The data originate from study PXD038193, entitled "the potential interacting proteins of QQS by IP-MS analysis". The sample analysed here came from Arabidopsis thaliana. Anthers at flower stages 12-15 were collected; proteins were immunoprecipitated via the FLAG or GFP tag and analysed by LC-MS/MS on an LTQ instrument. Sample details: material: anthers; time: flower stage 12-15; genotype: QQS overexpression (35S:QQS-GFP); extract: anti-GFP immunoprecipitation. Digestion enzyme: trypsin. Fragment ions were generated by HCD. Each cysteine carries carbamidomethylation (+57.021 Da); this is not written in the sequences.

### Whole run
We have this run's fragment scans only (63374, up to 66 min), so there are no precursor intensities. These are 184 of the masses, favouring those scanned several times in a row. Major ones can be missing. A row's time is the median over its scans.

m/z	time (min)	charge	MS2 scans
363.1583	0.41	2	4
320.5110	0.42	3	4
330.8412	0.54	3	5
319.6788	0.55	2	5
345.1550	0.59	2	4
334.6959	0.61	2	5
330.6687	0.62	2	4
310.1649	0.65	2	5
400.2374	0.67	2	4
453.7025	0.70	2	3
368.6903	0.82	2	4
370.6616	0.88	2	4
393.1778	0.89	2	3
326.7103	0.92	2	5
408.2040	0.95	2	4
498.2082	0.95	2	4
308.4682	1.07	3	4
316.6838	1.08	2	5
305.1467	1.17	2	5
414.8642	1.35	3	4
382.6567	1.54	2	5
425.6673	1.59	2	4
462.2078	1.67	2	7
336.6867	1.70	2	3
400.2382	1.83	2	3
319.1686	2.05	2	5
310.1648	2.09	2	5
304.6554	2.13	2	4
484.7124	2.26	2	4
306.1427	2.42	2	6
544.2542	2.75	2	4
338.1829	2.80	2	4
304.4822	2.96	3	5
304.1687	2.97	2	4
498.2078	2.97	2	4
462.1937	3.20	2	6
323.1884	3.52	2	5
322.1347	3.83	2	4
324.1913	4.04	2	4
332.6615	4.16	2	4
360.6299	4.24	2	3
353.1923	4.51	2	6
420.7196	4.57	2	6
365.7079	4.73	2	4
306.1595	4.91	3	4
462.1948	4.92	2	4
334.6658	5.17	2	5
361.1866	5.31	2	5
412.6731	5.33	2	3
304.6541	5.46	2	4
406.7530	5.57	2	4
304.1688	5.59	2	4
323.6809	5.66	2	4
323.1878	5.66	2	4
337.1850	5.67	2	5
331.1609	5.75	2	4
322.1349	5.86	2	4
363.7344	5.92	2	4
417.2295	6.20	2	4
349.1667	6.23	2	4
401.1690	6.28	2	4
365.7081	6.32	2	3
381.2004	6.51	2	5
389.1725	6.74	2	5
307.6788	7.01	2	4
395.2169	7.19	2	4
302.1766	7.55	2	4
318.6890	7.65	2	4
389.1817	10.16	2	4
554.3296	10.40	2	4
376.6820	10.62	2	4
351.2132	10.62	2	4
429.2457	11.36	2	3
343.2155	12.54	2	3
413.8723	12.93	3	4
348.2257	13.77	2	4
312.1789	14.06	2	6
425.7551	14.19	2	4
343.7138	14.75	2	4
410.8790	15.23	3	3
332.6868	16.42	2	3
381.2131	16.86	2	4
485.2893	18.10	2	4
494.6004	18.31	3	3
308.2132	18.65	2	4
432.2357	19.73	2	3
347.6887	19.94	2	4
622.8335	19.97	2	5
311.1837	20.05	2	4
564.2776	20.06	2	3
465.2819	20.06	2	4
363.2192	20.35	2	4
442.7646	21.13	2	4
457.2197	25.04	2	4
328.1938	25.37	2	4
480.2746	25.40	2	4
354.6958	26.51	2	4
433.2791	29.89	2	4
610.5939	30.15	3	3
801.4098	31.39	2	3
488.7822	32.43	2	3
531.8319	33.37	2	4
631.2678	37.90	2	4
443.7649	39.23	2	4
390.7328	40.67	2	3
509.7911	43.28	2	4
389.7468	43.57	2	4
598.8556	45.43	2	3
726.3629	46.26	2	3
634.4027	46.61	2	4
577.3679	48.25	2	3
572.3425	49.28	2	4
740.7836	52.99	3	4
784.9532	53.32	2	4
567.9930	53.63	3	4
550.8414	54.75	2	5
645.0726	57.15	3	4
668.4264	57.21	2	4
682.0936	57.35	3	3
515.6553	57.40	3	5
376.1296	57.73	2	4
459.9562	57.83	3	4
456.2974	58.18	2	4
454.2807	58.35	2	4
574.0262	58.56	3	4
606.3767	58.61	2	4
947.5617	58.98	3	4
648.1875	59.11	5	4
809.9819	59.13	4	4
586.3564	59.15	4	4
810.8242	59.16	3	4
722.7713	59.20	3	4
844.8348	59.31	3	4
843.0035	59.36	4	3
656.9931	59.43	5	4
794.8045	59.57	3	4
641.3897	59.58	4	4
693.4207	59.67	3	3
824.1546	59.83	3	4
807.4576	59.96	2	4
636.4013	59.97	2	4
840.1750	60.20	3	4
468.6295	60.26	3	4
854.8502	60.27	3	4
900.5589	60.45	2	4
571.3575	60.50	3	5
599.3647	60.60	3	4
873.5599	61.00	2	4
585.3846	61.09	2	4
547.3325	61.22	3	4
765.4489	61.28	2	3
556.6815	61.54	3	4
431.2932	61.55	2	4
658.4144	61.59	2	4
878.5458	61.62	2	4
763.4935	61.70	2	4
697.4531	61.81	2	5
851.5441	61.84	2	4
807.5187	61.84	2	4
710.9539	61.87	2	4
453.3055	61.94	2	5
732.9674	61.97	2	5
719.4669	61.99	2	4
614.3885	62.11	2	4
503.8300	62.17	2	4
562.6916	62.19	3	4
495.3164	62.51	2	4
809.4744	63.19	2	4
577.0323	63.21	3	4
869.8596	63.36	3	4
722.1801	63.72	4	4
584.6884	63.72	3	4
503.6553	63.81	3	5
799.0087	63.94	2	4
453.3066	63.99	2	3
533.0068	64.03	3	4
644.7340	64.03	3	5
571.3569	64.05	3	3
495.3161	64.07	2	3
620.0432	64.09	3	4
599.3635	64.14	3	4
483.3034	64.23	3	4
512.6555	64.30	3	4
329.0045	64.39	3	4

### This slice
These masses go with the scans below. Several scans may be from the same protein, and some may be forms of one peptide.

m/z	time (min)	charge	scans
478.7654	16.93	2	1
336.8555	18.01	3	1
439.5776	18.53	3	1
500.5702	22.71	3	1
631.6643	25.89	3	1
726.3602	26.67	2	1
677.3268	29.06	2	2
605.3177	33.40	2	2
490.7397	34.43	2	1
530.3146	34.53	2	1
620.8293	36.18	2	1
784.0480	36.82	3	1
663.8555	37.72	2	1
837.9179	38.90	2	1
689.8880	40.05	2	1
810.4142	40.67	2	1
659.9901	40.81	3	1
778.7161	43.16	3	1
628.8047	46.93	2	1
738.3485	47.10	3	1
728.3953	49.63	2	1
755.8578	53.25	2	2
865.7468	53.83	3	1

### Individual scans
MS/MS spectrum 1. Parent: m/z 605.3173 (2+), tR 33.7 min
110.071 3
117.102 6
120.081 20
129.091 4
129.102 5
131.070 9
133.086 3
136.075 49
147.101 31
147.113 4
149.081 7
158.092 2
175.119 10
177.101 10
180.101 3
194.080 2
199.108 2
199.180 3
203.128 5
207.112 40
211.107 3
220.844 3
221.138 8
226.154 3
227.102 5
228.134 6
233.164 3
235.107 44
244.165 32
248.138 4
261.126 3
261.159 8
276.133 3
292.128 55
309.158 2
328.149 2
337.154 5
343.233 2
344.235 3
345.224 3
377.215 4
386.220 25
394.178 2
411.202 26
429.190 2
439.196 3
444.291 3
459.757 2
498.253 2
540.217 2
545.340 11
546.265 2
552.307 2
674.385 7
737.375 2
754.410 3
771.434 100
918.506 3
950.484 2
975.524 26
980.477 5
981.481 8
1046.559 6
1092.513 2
Assignments:
120.081	imm. F
136.075	imm. Y
158.092	y1-NH3
175.119	y1
199.108	PE-CO internal
207.112	a2
227.102	PE internal
235.107	b2
276.133	AGF internal
292.128	b3
328.149	PET internal
345.224	y3
377.215	y7-H2O^2
386.220	y7^2
411.202	a4
439.196	b4
444.291	y4
459.757	y8^2
498.253	PETVA internal
545.340	y5
674.385	y6
754.410	y7-NH3
771.434	y7
918.506	y8
975.524	y9
1046.559	y10
Peptide call: YAGFPETVAVR, 0.99

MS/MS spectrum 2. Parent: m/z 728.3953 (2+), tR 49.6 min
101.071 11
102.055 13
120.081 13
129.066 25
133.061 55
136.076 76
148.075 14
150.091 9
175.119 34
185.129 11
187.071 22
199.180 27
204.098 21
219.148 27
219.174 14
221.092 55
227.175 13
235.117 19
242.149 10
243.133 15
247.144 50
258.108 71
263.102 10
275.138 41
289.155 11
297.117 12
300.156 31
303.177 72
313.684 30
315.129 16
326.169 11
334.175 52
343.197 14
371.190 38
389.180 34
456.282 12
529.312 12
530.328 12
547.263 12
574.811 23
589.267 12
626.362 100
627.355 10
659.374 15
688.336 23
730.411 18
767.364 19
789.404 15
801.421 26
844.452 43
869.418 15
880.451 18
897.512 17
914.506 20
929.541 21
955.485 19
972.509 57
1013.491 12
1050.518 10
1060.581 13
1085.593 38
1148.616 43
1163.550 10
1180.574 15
Assignments:
101.071	a2
102.055	imm. E
129.066	b2
175.119	y1
258.108	b3
297.117	NAE-H2O internal
300.156	GEL internal
315.129	NAE internal
343.197	a4
371.190	b4
530.328	y4
659.374	y5
730.411	y6
844.452	y7
955.485	y8-NH3
972.509	y8
1085.593	y9
Peptide call: AGELLQNAEELIR, 0.99

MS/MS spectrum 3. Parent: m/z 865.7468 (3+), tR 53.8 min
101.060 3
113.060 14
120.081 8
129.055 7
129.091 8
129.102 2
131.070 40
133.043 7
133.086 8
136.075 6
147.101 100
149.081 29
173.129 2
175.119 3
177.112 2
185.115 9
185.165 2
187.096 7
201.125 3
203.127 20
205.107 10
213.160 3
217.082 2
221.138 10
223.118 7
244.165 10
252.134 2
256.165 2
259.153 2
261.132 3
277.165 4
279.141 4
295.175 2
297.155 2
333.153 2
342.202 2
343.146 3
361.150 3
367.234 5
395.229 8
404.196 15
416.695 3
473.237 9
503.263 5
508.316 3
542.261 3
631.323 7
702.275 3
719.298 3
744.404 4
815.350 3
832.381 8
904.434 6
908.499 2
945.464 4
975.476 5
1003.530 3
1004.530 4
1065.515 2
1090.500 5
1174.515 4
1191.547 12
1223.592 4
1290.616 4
Assignments:
120.081	imm. F
129.102	y1-H2O
133.043	imm. C(cam)
244.165	y2
252.134	y4^2
333.153	b3
343.146	ICS-H2O internal
361.150	ICS internal
404.196	y3
503.263	y4
631.323	y5
702.275	b6-NH3
719.298	b6
744.404	y6
815.350	b7-NH3
832.381	b7
904.434	y7
945.464	b8
975.476	y8
1090.500	y9
1174.515	b10-H2O
1191.547	y10
1290.616	y11
Peptide call: QFGQEEIICSLVTDACIQVCPK, 0.99

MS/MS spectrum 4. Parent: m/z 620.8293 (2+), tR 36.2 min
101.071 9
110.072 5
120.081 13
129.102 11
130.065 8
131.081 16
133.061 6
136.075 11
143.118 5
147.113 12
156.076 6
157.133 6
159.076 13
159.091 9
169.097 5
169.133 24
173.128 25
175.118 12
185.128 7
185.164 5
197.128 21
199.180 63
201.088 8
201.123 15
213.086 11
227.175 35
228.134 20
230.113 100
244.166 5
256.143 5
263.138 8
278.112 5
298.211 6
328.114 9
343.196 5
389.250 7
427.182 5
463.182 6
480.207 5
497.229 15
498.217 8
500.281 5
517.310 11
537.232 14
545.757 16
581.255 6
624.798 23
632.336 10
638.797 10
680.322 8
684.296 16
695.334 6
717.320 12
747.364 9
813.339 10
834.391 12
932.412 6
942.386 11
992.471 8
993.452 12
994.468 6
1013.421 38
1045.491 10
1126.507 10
Assignments: -
Peptide call: unassigned

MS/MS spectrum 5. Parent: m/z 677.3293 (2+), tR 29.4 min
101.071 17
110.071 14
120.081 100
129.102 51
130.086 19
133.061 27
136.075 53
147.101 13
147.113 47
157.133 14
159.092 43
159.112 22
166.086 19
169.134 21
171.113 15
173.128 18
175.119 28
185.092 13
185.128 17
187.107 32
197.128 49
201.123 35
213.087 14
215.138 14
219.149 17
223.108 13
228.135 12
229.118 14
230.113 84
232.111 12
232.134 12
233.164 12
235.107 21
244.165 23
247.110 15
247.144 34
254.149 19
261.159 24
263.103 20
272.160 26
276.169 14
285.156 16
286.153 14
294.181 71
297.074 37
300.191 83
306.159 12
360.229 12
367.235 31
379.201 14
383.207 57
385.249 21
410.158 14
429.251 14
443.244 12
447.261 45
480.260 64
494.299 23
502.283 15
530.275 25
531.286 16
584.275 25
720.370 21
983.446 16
Assignments:
101.071	imm. Q
120.081	imm. F
129.102	y1-H2O
130.086	y1-NH3
147.113	y1
235.107	a2
263.103	b2
720.370	y6
Peptide call: FDGSNIQSMVQK, 0.90

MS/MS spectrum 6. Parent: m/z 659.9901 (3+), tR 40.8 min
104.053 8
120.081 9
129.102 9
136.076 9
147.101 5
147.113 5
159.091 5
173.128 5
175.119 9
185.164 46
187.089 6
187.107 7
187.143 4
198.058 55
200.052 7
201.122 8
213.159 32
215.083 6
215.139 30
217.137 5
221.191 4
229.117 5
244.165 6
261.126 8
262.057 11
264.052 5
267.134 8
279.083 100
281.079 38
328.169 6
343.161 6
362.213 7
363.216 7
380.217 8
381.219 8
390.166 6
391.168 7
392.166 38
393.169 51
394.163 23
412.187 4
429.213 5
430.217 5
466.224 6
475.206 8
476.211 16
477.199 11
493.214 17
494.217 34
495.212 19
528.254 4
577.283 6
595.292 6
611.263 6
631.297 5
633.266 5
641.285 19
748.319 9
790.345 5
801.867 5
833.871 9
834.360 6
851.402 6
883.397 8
Assignments:
104.053	imm. M
120.081	imm. F
175.119	y1
185.164	a2
213.159	b2
611.263	y4
633.266	y10^2
748.319	y5
790.345	y14^2
801.867	y15-CH4SO^2
833.871	y15^2
851.402	y16-CH4SO^2
883.397	y16^2
Peptide call: VIVSGGSIGEM[Oxidation]ALHFCER, 0.90

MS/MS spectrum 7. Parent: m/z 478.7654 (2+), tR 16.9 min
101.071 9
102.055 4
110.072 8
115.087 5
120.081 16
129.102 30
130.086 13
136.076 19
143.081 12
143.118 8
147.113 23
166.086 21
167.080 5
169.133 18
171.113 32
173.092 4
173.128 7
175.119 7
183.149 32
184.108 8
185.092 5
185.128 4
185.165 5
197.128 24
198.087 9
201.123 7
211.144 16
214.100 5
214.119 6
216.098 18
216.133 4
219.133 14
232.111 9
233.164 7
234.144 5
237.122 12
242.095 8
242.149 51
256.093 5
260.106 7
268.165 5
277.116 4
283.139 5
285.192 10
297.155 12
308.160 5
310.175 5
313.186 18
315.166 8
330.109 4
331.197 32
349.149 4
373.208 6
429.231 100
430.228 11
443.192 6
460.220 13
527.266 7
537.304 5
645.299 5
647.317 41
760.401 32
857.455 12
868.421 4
Assignments:
129.102	y1-H2O
130.086	y1-NH3
147.113	y1
169.133	a2
197.128	b2
216.133	y2-H2O
234.144	y2
268.165	PLG internal
313.186	y3-H2O
331.197	y3
429.231	y8^2
527.266	b5
647.317	y6
760.401	y7
857.455	y8
Peptide call: VPLGCVPSK, 0.99

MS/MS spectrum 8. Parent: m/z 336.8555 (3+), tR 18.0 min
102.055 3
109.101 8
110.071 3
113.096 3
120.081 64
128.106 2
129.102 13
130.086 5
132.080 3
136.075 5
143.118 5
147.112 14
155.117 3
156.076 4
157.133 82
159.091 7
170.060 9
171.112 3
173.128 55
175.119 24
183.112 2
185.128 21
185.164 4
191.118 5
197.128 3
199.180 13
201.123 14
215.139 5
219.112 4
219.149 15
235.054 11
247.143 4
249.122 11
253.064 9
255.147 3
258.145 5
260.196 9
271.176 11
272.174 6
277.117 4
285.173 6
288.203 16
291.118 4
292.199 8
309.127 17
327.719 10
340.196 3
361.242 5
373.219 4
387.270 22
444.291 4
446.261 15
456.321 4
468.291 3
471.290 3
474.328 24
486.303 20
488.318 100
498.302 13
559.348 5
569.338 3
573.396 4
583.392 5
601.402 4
Assignments:
102.055	imm. E
120.081	imm. F
129.102	y1-H2O
130.086	y1-NH3
147.112	y1
219.149	a2
247.143	b2
468.291	y4-H2O
486.303	y4
Peptide call: FVFEPNKK, 0.90

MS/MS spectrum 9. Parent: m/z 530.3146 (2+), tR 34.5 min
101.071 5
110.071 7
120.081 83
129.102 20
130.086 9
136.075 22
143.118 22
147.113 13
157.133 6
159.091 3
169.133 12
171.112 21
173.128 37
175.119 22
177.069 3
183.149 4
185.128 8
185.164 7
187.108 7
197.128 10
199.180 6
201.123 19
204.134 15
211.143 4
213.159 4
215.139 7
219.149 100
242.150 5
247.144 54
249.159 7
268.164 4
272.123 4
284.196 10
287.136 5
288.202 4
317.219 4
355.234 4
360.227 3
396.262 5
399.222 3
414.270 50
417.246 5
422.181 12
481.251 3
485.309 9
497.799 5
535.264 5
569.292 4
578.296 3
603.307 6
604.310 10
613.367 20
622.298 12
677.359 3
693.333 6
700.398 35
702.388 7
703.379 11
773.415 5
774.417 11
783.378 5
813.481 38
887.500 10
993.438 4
Assignments:
120.081	imm. F
129.102	y1-H2O
130.086	y1-NH3
143.118	LG-CO internal
147.113	y1
171.112	LG internal
173.128	LS-CO internal
183.149	PL-CO internal
185.164	VL-CO internal
187.108	y2-NH3
201.123	LS internal
204.134	y2
211.143	PL internal
213.159	VL internal
219.149	a2
247.144	b2
268.164	PLG internal
287.136	SGAA internal
317.219	y3
360.227	b3
396.262	y4-H2O
414.270	y4
485.309	y5
613.367	y7
700.398	y8
813.481	y9
Peptide call: FVLSGAAPLGK, 0.99

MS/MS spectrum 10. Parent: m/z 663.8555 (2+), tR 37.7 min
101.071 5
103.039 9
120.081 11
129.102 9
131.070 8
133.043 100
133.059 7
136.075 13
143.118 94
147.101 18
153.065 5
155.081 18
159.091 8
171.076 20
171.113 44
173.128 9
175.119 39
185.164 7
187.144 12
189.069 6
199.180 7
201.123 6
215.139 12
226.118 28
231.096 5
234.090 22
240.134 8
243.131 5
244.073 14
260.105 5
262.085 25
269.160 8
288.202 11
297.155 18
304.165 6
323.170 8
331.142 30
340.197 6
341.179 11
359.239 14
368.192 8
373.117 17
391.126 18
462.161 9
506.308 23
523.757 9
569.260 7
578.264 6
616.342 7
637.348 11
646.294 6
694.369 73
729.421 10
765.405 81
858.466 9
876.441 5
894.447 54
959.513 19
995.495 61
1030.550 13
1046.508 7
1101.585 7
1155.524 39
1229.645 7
Assignments:
101.071	imm. Q
155.081	b2
175.119	y1
226.118	b3
269.160	a4
297.155	b4
340.197	a5
368.192	b5
616.342	y5
729.421	y6
858.466	y7
959.513	y8
1030.550	y9
1101.585	y10
1229.645	y12
Peptide call: PGAAATEIELAQR, 0.99

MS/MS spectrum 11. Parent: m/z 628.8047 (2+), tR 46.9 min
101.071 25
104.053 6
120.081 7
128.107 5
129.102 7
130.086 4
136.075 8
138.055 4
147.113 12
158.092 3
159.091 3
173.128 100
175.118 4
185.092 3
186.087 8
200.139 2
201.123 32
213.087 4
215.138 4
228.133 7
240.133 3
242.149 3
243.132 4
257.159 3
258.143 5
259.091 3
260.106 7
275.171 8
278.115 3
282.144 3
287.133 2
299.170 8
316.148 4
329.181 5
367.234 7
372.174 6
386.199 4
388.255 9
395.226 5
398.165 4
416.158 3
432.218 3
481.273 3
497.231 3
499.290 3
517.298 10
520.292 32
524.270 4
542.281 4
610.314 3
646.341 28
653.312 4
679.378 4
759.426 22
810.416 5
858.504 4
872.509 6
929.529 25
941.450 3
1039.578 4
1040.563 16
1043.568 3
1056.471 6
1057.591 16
Assignments:
104.053	imm. M
136.075	imm. Y
158.092	y1-NH3
173.128	a2
175.118	y1
201.123	b2
316.148	b3
499.290	y4-NH3
679.378	y5
810.416	y6
941.450	y7
1056.471	y8
Peptide call: VTDMMYDLIR, 0.99
Probably co-isolated: TVQGLIEELQK, 2+, precursor 629.36. Ions: y1 147.113, y2 275.171, b3 329.181, b4 386.199, y3 388.255, y4 517.298, y5 646.341, y7 872.509, y8 929.529

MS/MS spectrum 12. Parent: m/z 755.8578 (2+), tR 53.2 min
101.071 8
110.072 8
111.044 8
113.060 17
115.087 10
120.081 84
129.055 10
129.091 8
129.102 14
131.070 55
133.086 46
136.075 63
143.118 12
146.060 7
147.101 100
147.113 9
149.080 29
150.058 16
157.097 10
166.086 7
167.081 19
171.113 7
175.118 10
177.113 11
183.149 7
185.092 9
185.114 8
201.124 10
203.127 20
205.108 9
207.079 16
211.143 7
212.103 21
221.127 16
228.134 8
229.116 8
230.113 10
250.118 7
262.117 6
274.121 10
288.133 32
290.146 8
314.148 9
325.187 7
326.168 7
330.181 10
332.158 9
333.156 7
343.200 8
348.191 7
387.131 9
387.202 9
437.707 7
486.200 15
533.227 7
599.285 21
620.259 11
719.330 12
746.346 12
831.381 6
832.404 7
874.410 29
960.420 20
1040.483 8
Assignments: -
Peptide call: unidentified

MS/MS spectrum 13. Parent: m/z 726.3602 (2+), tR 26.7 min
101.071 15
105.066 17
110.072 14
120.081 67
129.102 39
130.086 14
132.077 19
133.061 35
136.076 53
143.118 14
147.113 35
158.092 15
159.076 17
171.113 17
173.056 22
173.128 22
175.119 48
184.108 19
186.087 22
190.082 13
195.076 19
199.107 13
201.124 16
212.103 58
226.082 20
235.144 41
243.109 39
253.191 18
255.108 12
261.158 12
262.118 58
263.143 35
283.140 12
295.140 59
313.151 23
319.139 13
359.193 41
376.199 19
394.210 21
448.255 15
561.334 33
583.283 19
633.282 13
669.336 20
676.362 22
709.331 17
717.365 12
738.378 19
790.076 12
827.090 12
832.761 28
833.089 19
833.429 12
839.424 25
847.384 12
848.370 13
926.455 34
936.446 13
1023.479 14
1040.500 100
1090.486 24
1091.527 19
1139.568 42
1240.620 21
Assignments:
136.076	imm. Y
158.092	y1-NH3
171.113	PT-CO internal
173.128	TV-CO internal
175.119	y1
184.108	a2
195.076	b2-NH3
199.107	PT internal
201.124	TV internal
212.103	b2
295.140	b3-H2O
313.151	b3
394.210	b4-H2O
448.255	y4
561.334	y5
669.336	y12^2
676.362	y6
839.424	y7
926.455	y8
1023.479	y9-NH3
1040.500	y9
1139.568	y10
1240.620	y11
Peptide call: NPTVNSYDLSSVR, 0.99

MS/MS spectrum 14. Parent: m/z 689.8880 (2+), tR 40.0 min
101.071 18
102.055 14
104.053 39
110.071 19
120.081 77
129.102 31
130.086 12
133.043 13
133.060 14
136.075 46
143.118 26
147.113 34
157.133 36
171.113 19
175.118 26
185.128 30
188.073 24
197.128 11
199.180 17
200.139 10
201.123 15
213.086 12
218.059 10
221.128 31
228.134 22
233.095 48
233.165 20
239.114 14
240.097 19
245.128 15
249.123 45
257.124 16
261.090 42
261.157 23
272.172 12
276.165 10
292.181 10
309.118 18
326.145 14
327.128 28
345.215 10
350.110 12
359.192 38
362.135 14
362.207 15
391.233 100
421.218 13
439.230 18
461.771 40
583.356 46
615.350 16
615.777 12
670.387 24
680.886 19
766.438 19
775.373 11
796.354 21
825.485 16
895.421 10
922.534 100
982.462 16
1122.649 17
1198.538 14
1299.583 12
Assignments:
101.071	a1
102.055	imm. E
175.118	y1
239.114	b2-H2O
240.097	b2-NH3
257.124	b2
276.165	y2
326.145	b3-H2O
327.128	b3-NH3
439.230	b4-H2O
461.771	y8^2
615.350	y5
680.886	p-H2O^2
825.485	y7
922.534	y8
1122.649	y10
Peptide call: QQSLPPIPLETR, 0.99
Probably co-isolated: METFLFTSESVNEGHPDK, 3+, precursor 689.98. Ions: y1 147.113, b2 261.090, y3 359.192, b3 362.135, y7 796.354, y8 895.421, y9 982.462, y11 1198.538, y12 1299.583

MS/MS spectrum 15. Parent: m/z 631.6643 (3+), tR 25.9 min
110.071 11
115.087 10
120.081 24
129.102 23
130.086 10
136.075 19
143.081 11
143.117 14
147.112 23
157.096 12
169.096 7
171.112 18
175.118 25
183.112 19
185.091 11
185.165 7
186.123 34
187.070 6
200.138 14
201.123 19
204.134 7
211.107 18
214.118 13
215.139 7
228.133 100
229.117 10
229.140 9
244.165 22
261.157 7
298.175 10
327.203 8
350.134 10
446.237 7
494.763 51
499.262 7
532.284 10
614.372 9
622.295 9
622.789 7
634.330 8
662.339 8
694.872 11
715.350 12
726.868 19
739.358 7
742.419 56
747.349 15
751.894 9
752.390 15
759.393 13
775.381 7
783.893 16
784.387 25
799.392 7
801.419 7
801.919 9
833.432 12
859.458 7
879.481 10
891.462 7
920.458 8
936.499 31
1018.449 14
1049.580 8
Assignments:
110.071	imm. H
175.118	y1
200.138	a2
211.107	b2-NH3
228.133	b2
327.203	b3
532.284	y6
634.330	y13^2
694.872	y16-CH4SO^2
726.868	y16^2
742.419	y8
751.894	y17-CH4SO^2
752.390	y17-CH4SO^2 iso1
775.381	y17-NH3^2
783.893	y17^2
833.432	y18^2
879.481	y9
936.499	y10
1049.580	y11
Peptide call: INVNGGAM[Oxidation]AIGHPLGATGAR, 0.99

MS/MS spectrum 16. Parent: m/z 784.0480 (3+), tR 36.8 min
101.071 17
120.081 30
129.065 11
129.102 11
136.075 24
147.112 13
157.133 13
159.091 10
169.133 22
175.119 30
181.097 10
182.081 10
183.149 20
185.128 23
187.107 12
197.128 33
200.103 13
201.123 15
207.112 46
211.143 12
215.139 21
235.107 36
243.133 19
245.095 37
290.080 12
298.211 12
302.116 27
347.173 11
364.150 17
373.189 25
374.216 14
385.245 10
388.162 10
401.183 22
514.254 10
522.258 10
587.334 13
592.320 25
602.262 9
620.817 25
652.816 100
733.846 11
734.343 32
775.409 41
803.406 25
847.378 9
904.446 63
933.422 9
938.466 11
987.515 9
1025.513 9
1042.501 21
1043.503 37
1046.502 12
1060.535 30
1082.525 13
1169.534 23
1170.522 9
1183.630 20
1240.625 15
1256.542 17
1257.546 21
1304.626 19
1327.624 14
Assignments:
101.071	imm. Q
120.081	imm. F
175.119	y1
302.116	PM[Oxidation]G internal
347.173	b3
374.216	y3
388.162	NCL internal
401.183	b4-NH3
522.258	y10-NH3^2
620.817	y12-CH4SO^2
652.816	y12^2
803.406	y7
904.446	y8
933.422	b8
1043.503	y10-NH3
1046.502	b9
1060.535	y10
1240.625	y12-CH4SO
1304.626	y12
Peptide call: FAQAQNCLLPM[Oxidation]GVTSENVAQR, 0.90

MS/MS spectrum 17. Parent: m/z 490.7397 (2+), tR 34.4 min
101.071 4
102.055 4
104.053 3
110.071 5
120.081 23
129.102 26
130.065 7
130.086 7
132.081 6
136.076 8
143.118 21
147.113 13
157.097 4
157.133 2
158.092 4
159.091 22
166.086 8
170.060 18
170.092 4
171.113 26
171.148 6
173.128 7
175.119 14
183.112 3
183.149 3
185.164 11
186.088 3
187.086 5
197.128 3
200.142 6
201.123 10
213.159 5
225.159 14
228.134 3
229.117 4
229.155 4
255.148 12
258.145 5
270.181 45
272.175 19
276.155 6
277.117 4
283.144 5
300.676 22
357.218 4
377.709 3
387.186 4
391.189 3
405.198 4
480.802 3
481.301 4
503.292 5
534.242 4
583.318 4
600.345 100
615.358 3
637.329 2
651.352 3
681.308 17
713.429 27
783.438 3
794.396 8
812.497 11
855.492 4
Assignments:
102.055	imm. E
120.081	imm. F
129.102	y1-H2O
130.086	y1-NH3
147.113	y1
159.091	imm. W
258.145	y2-H2O
272.175	a2
276.155	y2
387.186	y3-H2O
405.198	y3
534.242	y4
681.308	y5
794.396	y6
Peptide call: WLFEEEK, 0.99

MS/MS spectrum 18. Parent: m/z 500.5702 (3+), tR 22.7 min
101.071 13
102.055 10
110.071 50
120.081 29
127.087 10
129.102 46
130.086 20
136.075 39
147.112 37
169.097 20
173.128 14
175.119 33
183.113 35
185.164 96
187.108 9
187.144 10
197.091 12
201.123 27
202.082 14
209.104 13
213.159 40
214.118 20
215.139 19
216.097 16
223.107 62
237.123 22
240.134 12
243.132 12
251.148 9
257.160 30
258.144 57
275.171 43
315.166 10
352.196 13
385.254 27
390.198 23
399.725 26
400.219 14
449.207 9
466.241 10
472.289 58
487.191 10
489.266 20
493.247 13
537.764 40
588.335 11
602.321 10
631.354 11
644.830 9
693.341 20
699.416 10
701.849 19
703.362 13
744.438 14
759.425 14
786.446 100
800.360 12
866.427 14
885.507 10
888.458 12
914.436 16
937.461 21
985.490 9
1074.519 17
Assignments:
102.055	imm. E
110.071	imm. H
136.075	imm. Y
175.119	y1
223.107	a2
400.219	y6^2
493.247	y8^2
985.490	y8
Peptide call: SYTYGETHLICR, 0.90
Probably co-isolated: VNTLHAYDVVDQK, 3+, precursor 501.26. Ions: y1 147.112, b2 214.118, y2 275.171, b3 315.166, y3 390.198, y4 489.266, y5 588.335, y6 703.362, y7 866.427, b8 914.436, y8 937.461, y9 1074.519

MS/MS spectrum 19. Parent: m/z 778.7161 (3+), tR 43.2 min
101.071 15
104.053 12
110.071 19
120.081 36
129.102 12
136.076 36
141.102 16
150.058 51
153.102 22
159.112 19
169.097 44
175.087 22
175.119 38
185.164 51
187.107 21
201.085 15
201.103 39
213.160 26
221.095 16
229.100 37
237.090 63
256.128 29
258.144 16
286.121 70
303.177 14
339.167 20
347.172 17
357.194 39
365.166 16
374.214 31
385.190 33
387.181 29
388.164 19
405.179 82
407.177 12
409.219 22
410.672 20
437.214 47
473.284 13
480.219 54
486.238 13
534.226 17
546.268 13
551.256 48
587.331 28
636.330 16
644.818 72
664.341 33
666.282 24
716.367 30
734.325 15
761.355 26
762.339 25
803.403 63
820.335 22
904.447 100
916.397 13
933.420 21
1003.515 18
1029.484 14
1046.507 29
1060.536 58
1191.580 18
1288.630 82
Relative to scan 16, the neutral mass is about 16.00 Da lighter. Recurring here: that scan's b3, b8, b9, y1, y3, y7, y8 and y10. Moved by the same mass, divided by the ion's charge: scan 16's y12 to 1288.630, y12^2 to 644.818.
Assignments:
101.071	imm. Q
104.053	imm. M
120.081	imm. F
175.119	y1
201.103	b2-H2O
229.100	PM internal
258.144	GVT internal
286.121	PMG internal
303.177	y2
347.172	b3
374.214	y3
385.190	PMGV internal
388.164	NCL internal
473.284	y4
486.238	PMGVT internal
546.268	b5
587.331	y5
644.818	y12^2
716.367	y6
803.403	y7
820.335	b7
904.447	y8
916.397	b8-NH3
933.420	b8
1003.515	y9
1029.484	b9-NH3
1046.507	b9
1060.536	y10
1191.580	y11
1288.630	y12
Peptide call: FAQAQNCLLPMGVTSENVAQR, 0.99

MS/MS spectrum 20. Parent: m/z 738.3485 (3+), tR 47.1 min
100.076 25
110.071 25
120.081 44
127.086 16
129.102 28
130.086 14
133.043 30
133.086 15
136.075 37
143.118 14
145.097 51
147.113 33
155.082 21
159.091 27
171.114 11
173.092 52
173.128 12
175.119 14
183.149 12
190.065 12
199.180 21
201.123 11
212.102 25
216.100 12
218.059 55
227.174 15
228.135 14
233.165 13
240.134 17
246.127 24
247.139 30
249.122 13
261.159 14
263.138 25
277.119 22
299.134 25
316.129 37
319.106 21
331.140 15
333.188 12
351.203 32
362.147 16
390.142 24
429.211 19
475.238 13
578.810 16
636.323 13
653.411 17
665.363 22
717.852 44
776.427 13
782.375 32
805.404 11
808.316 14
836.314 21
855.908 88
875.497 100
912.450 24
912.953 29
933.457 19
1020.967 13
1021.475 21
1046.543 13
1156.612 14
Assignments:
110.071	imm. H
120.081	imm. F
129.102	y1-H2O
130.086	y1-NH3
133.043	imm. C(cam)
136.075	imm. Y
143.118	LG-CO internal
145.097	a2
147.113	y1
155.082	b2-H2O
171.114	LG internal
173.092	b2
190.065	GC-CO internal
212.102	b3-H2O
218.059	GC internal
228.135	GIG internal
249.122	FE-CO internal
261.159	y5^2
277.119	FE internal
319.106	TGC internal
333.188	y7^2
351.203	y3
362.147	a4
390.142	b4
578.810	y12^2
636.323	y13^2
665.363	y7
717.852	y14^2
782.375	y15^2
855.908	y16^2
875.497	y9
912.450	y17^2
912.953	y17^2 iso1
1020.967	y19^2
1021.475	y19^2 iso1
1156.612	y12
Peptide call: ATGCIFEYDSGHPLGSGIGFK, 0.99

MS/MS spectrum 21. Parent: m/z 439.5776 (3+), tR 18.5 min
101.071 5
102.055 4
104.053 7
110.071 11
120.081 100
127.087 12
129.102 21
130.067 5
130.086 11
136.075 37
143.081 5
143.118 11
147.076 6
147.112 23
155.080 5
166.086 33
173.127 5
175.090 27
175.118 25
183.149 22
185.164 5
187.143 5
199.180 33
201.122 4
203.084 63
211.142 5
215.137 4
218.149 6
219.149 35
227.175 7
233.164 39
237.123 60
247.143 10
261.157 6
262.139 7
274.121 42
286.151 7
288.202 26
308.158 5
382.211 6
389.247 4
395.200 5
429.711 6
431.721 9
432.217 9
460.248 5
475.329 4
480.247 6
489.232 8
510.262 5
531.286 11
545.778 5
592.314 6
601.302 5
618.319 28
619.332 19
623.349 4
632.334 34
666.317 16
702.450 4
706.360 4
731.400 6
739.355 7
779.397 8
Assignments:
101.071	imm. Q
110.071	imm. H
129.102	y1-H2O
130.086	y1-NH3
136.075	imm. Y
147.112	y1
199.180	a2
227.175	b2
262.139	y2
429.711	y7-H2O^2
489.232	y8^2
545.778	y9^2
739.355	y6
Peptide call: LIITHSQYVDK, 0.95

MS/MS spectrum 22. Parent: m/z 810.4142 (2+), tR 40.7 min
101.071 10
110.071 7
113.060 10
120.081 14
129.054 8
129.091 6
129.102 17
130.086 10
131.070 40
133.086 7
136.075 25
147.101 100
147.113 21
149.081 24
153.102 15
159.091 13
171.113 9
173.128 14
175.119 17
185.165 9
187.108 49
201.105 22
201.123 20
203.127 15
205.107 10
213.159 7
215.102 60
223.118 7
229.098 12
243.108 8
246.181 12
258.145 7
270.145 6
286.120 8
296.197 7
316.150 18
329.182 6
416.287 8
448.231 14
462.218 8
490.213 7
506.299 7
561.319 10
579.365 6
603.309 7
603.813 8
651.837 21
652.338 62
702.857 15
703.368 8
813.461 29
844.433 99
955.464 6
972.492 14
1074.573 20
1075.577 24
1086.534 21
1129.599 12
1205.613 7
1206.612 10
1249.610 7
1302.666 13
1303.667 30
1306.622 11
Assignments:
101.071	imm. Q
136.075	imm. Y
173.128	a2
175.119	y1
201.123	b2
258.145	SLG internal
296.197	b3-H2O
448.231	y3
561.319	y4
844.433	y7
955.464	y8-NH3
972.492	y8
1086.534	y9
1249.610	y10
1306.622	y11
Peptide call: LSLGYNQPGEICIR, 0.99

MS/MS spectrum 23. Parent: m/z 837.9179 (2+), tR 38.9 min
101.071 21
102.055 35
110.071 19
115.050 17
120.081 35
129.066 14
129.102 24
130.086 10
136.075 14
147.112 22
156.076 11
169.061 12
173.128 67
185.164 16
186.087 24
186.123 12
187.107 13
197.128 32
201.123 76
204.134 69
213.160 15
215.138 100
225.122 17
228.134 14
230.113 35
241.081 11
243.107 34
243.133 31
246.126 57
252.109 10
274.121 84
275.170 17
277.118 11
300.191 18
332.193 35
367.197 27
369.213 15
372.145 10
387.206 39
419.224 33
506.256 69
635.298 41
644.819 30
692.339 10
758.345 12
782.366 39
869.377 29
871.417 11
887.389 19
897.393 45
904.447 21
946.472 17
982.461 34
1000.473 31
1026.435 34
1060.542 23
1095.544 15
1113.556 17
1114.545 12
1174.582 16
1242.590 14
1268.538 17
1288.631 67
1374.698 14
Against scan 19, the neutral mass is about 659.31 Da lighter. Shared peaks include scan 19's y8, y10, y12 and y12^2. Shifted by that mass: scan 19's b8 to 274.121 (b2 here), b9 to 387.206 (b3 here).
Assignments:
101.071	imm. Q
102.055	imm. E
246.126	a2
274.121	b2
387.206	b3
644.819	y12^2
904.447	y8
1060.542	y10
1288.631	y12
Peptide call: CLLPMGVTSENVAQR, 0.55

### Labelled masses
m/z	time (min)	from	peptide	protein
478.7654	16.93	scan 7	VPLGCVPSK	Uncharacterized protein (A0A5S9XD64)
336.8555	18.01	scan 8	FVFEPNKK	NRS/ER
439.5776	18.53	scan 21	LIITHSQYVDK	4CL3
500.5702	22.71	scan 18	SYTYGETHLICR	4CL3
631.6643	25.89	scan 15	INVNGGAM[Oxidation]AIGHPLGATGAR	PED1
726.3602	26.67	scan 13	NPTVNSYDLSSVR	4CL3
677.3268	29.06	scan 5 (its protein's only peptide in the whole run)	FDGSNIQSMVQK	hypothetical protein (A0A7G2EQ97) (rests on one peptide)
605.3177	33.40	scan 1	YAGFPETVAVR	PED1
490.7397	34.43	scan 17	WLFEEEK	hypothetical protein (A0A384KMG1)
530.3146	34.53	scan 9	FVLSGAAPLGK	4CL3
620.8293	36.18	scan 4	no label	-
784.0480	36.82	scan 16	FAQAQNCLLPM[Oxidation]GVTSENVAQR	PED1
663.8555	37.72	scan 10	PGAAATEIELAQR	CCT8
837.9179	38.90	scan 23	CLLPMGVTSENVAQR (uncertain)	PED1, if the peptide is right
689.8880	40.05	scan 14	QQSLPPIPLETR	Uncharacterized protein (A0A5S9XD64)
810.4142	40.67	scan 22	LSLGYNQPGEICIR	4CL3
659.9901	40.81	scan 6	VIVSGGSIGEM[Oxidation]ALHFCER	CCT8
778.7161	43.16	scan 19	FAQAQNCLLPMGVTSENVAQR	PED1
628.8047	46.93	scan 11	VTDMMYDLIR	AKHSDH2
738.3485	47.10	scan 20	ATGCIFEYDSGHPLGSGIGFK	NRS/ER
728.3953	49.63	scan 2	AGELLQNAEELIR	CCT8
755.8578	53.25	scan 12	no label	-
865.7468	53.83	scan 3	QFGQEEIICSLVTDACIQVCPK	CCT8

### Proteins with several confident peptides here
- Scans 1, 15, 16 and 19: 3 peptides of 3-ketoacyl-CoA thiolase 2, peroxisomal (PED1, Q56WD9). These scans cover residues 122-132, 186-206 and 382-401 of its 462 residues. Scan 23 may belong here too.
- Scans 2, 3, 6 and 10: 4 peptides of T-complex protein 1 subunit theta (CCT8, Q94K05). These scans cover residues 108-120, 174-195, 293-310 and 413-425 of its 549 residues.
- Scans 7 and 14: 2 peptides of Uncharacterized protein (C24_LOCUS13025, A0A5S9XD64). These scans cover residues 735-746 and 778-786 of its 838 residues.
- Scans 8 and 20: 2 peptides of Bifunctional dTDP-4-dehydrorhamnose 3,5-epimerase/dTDP-4-dehydrorhamnose reductase (NRS/ER, Q9LQ04). These scans cover residues 112-132 and 289-296 of its 301 residues.
- Scans 9, 13, 18, 21 and 22: 5 peptides of 4-coumarate--CoA ligase 3 (4CL3, Q9S777). These scans cover residues 75-86, 150-160, 315-338 and 402-415 of its 561 residues.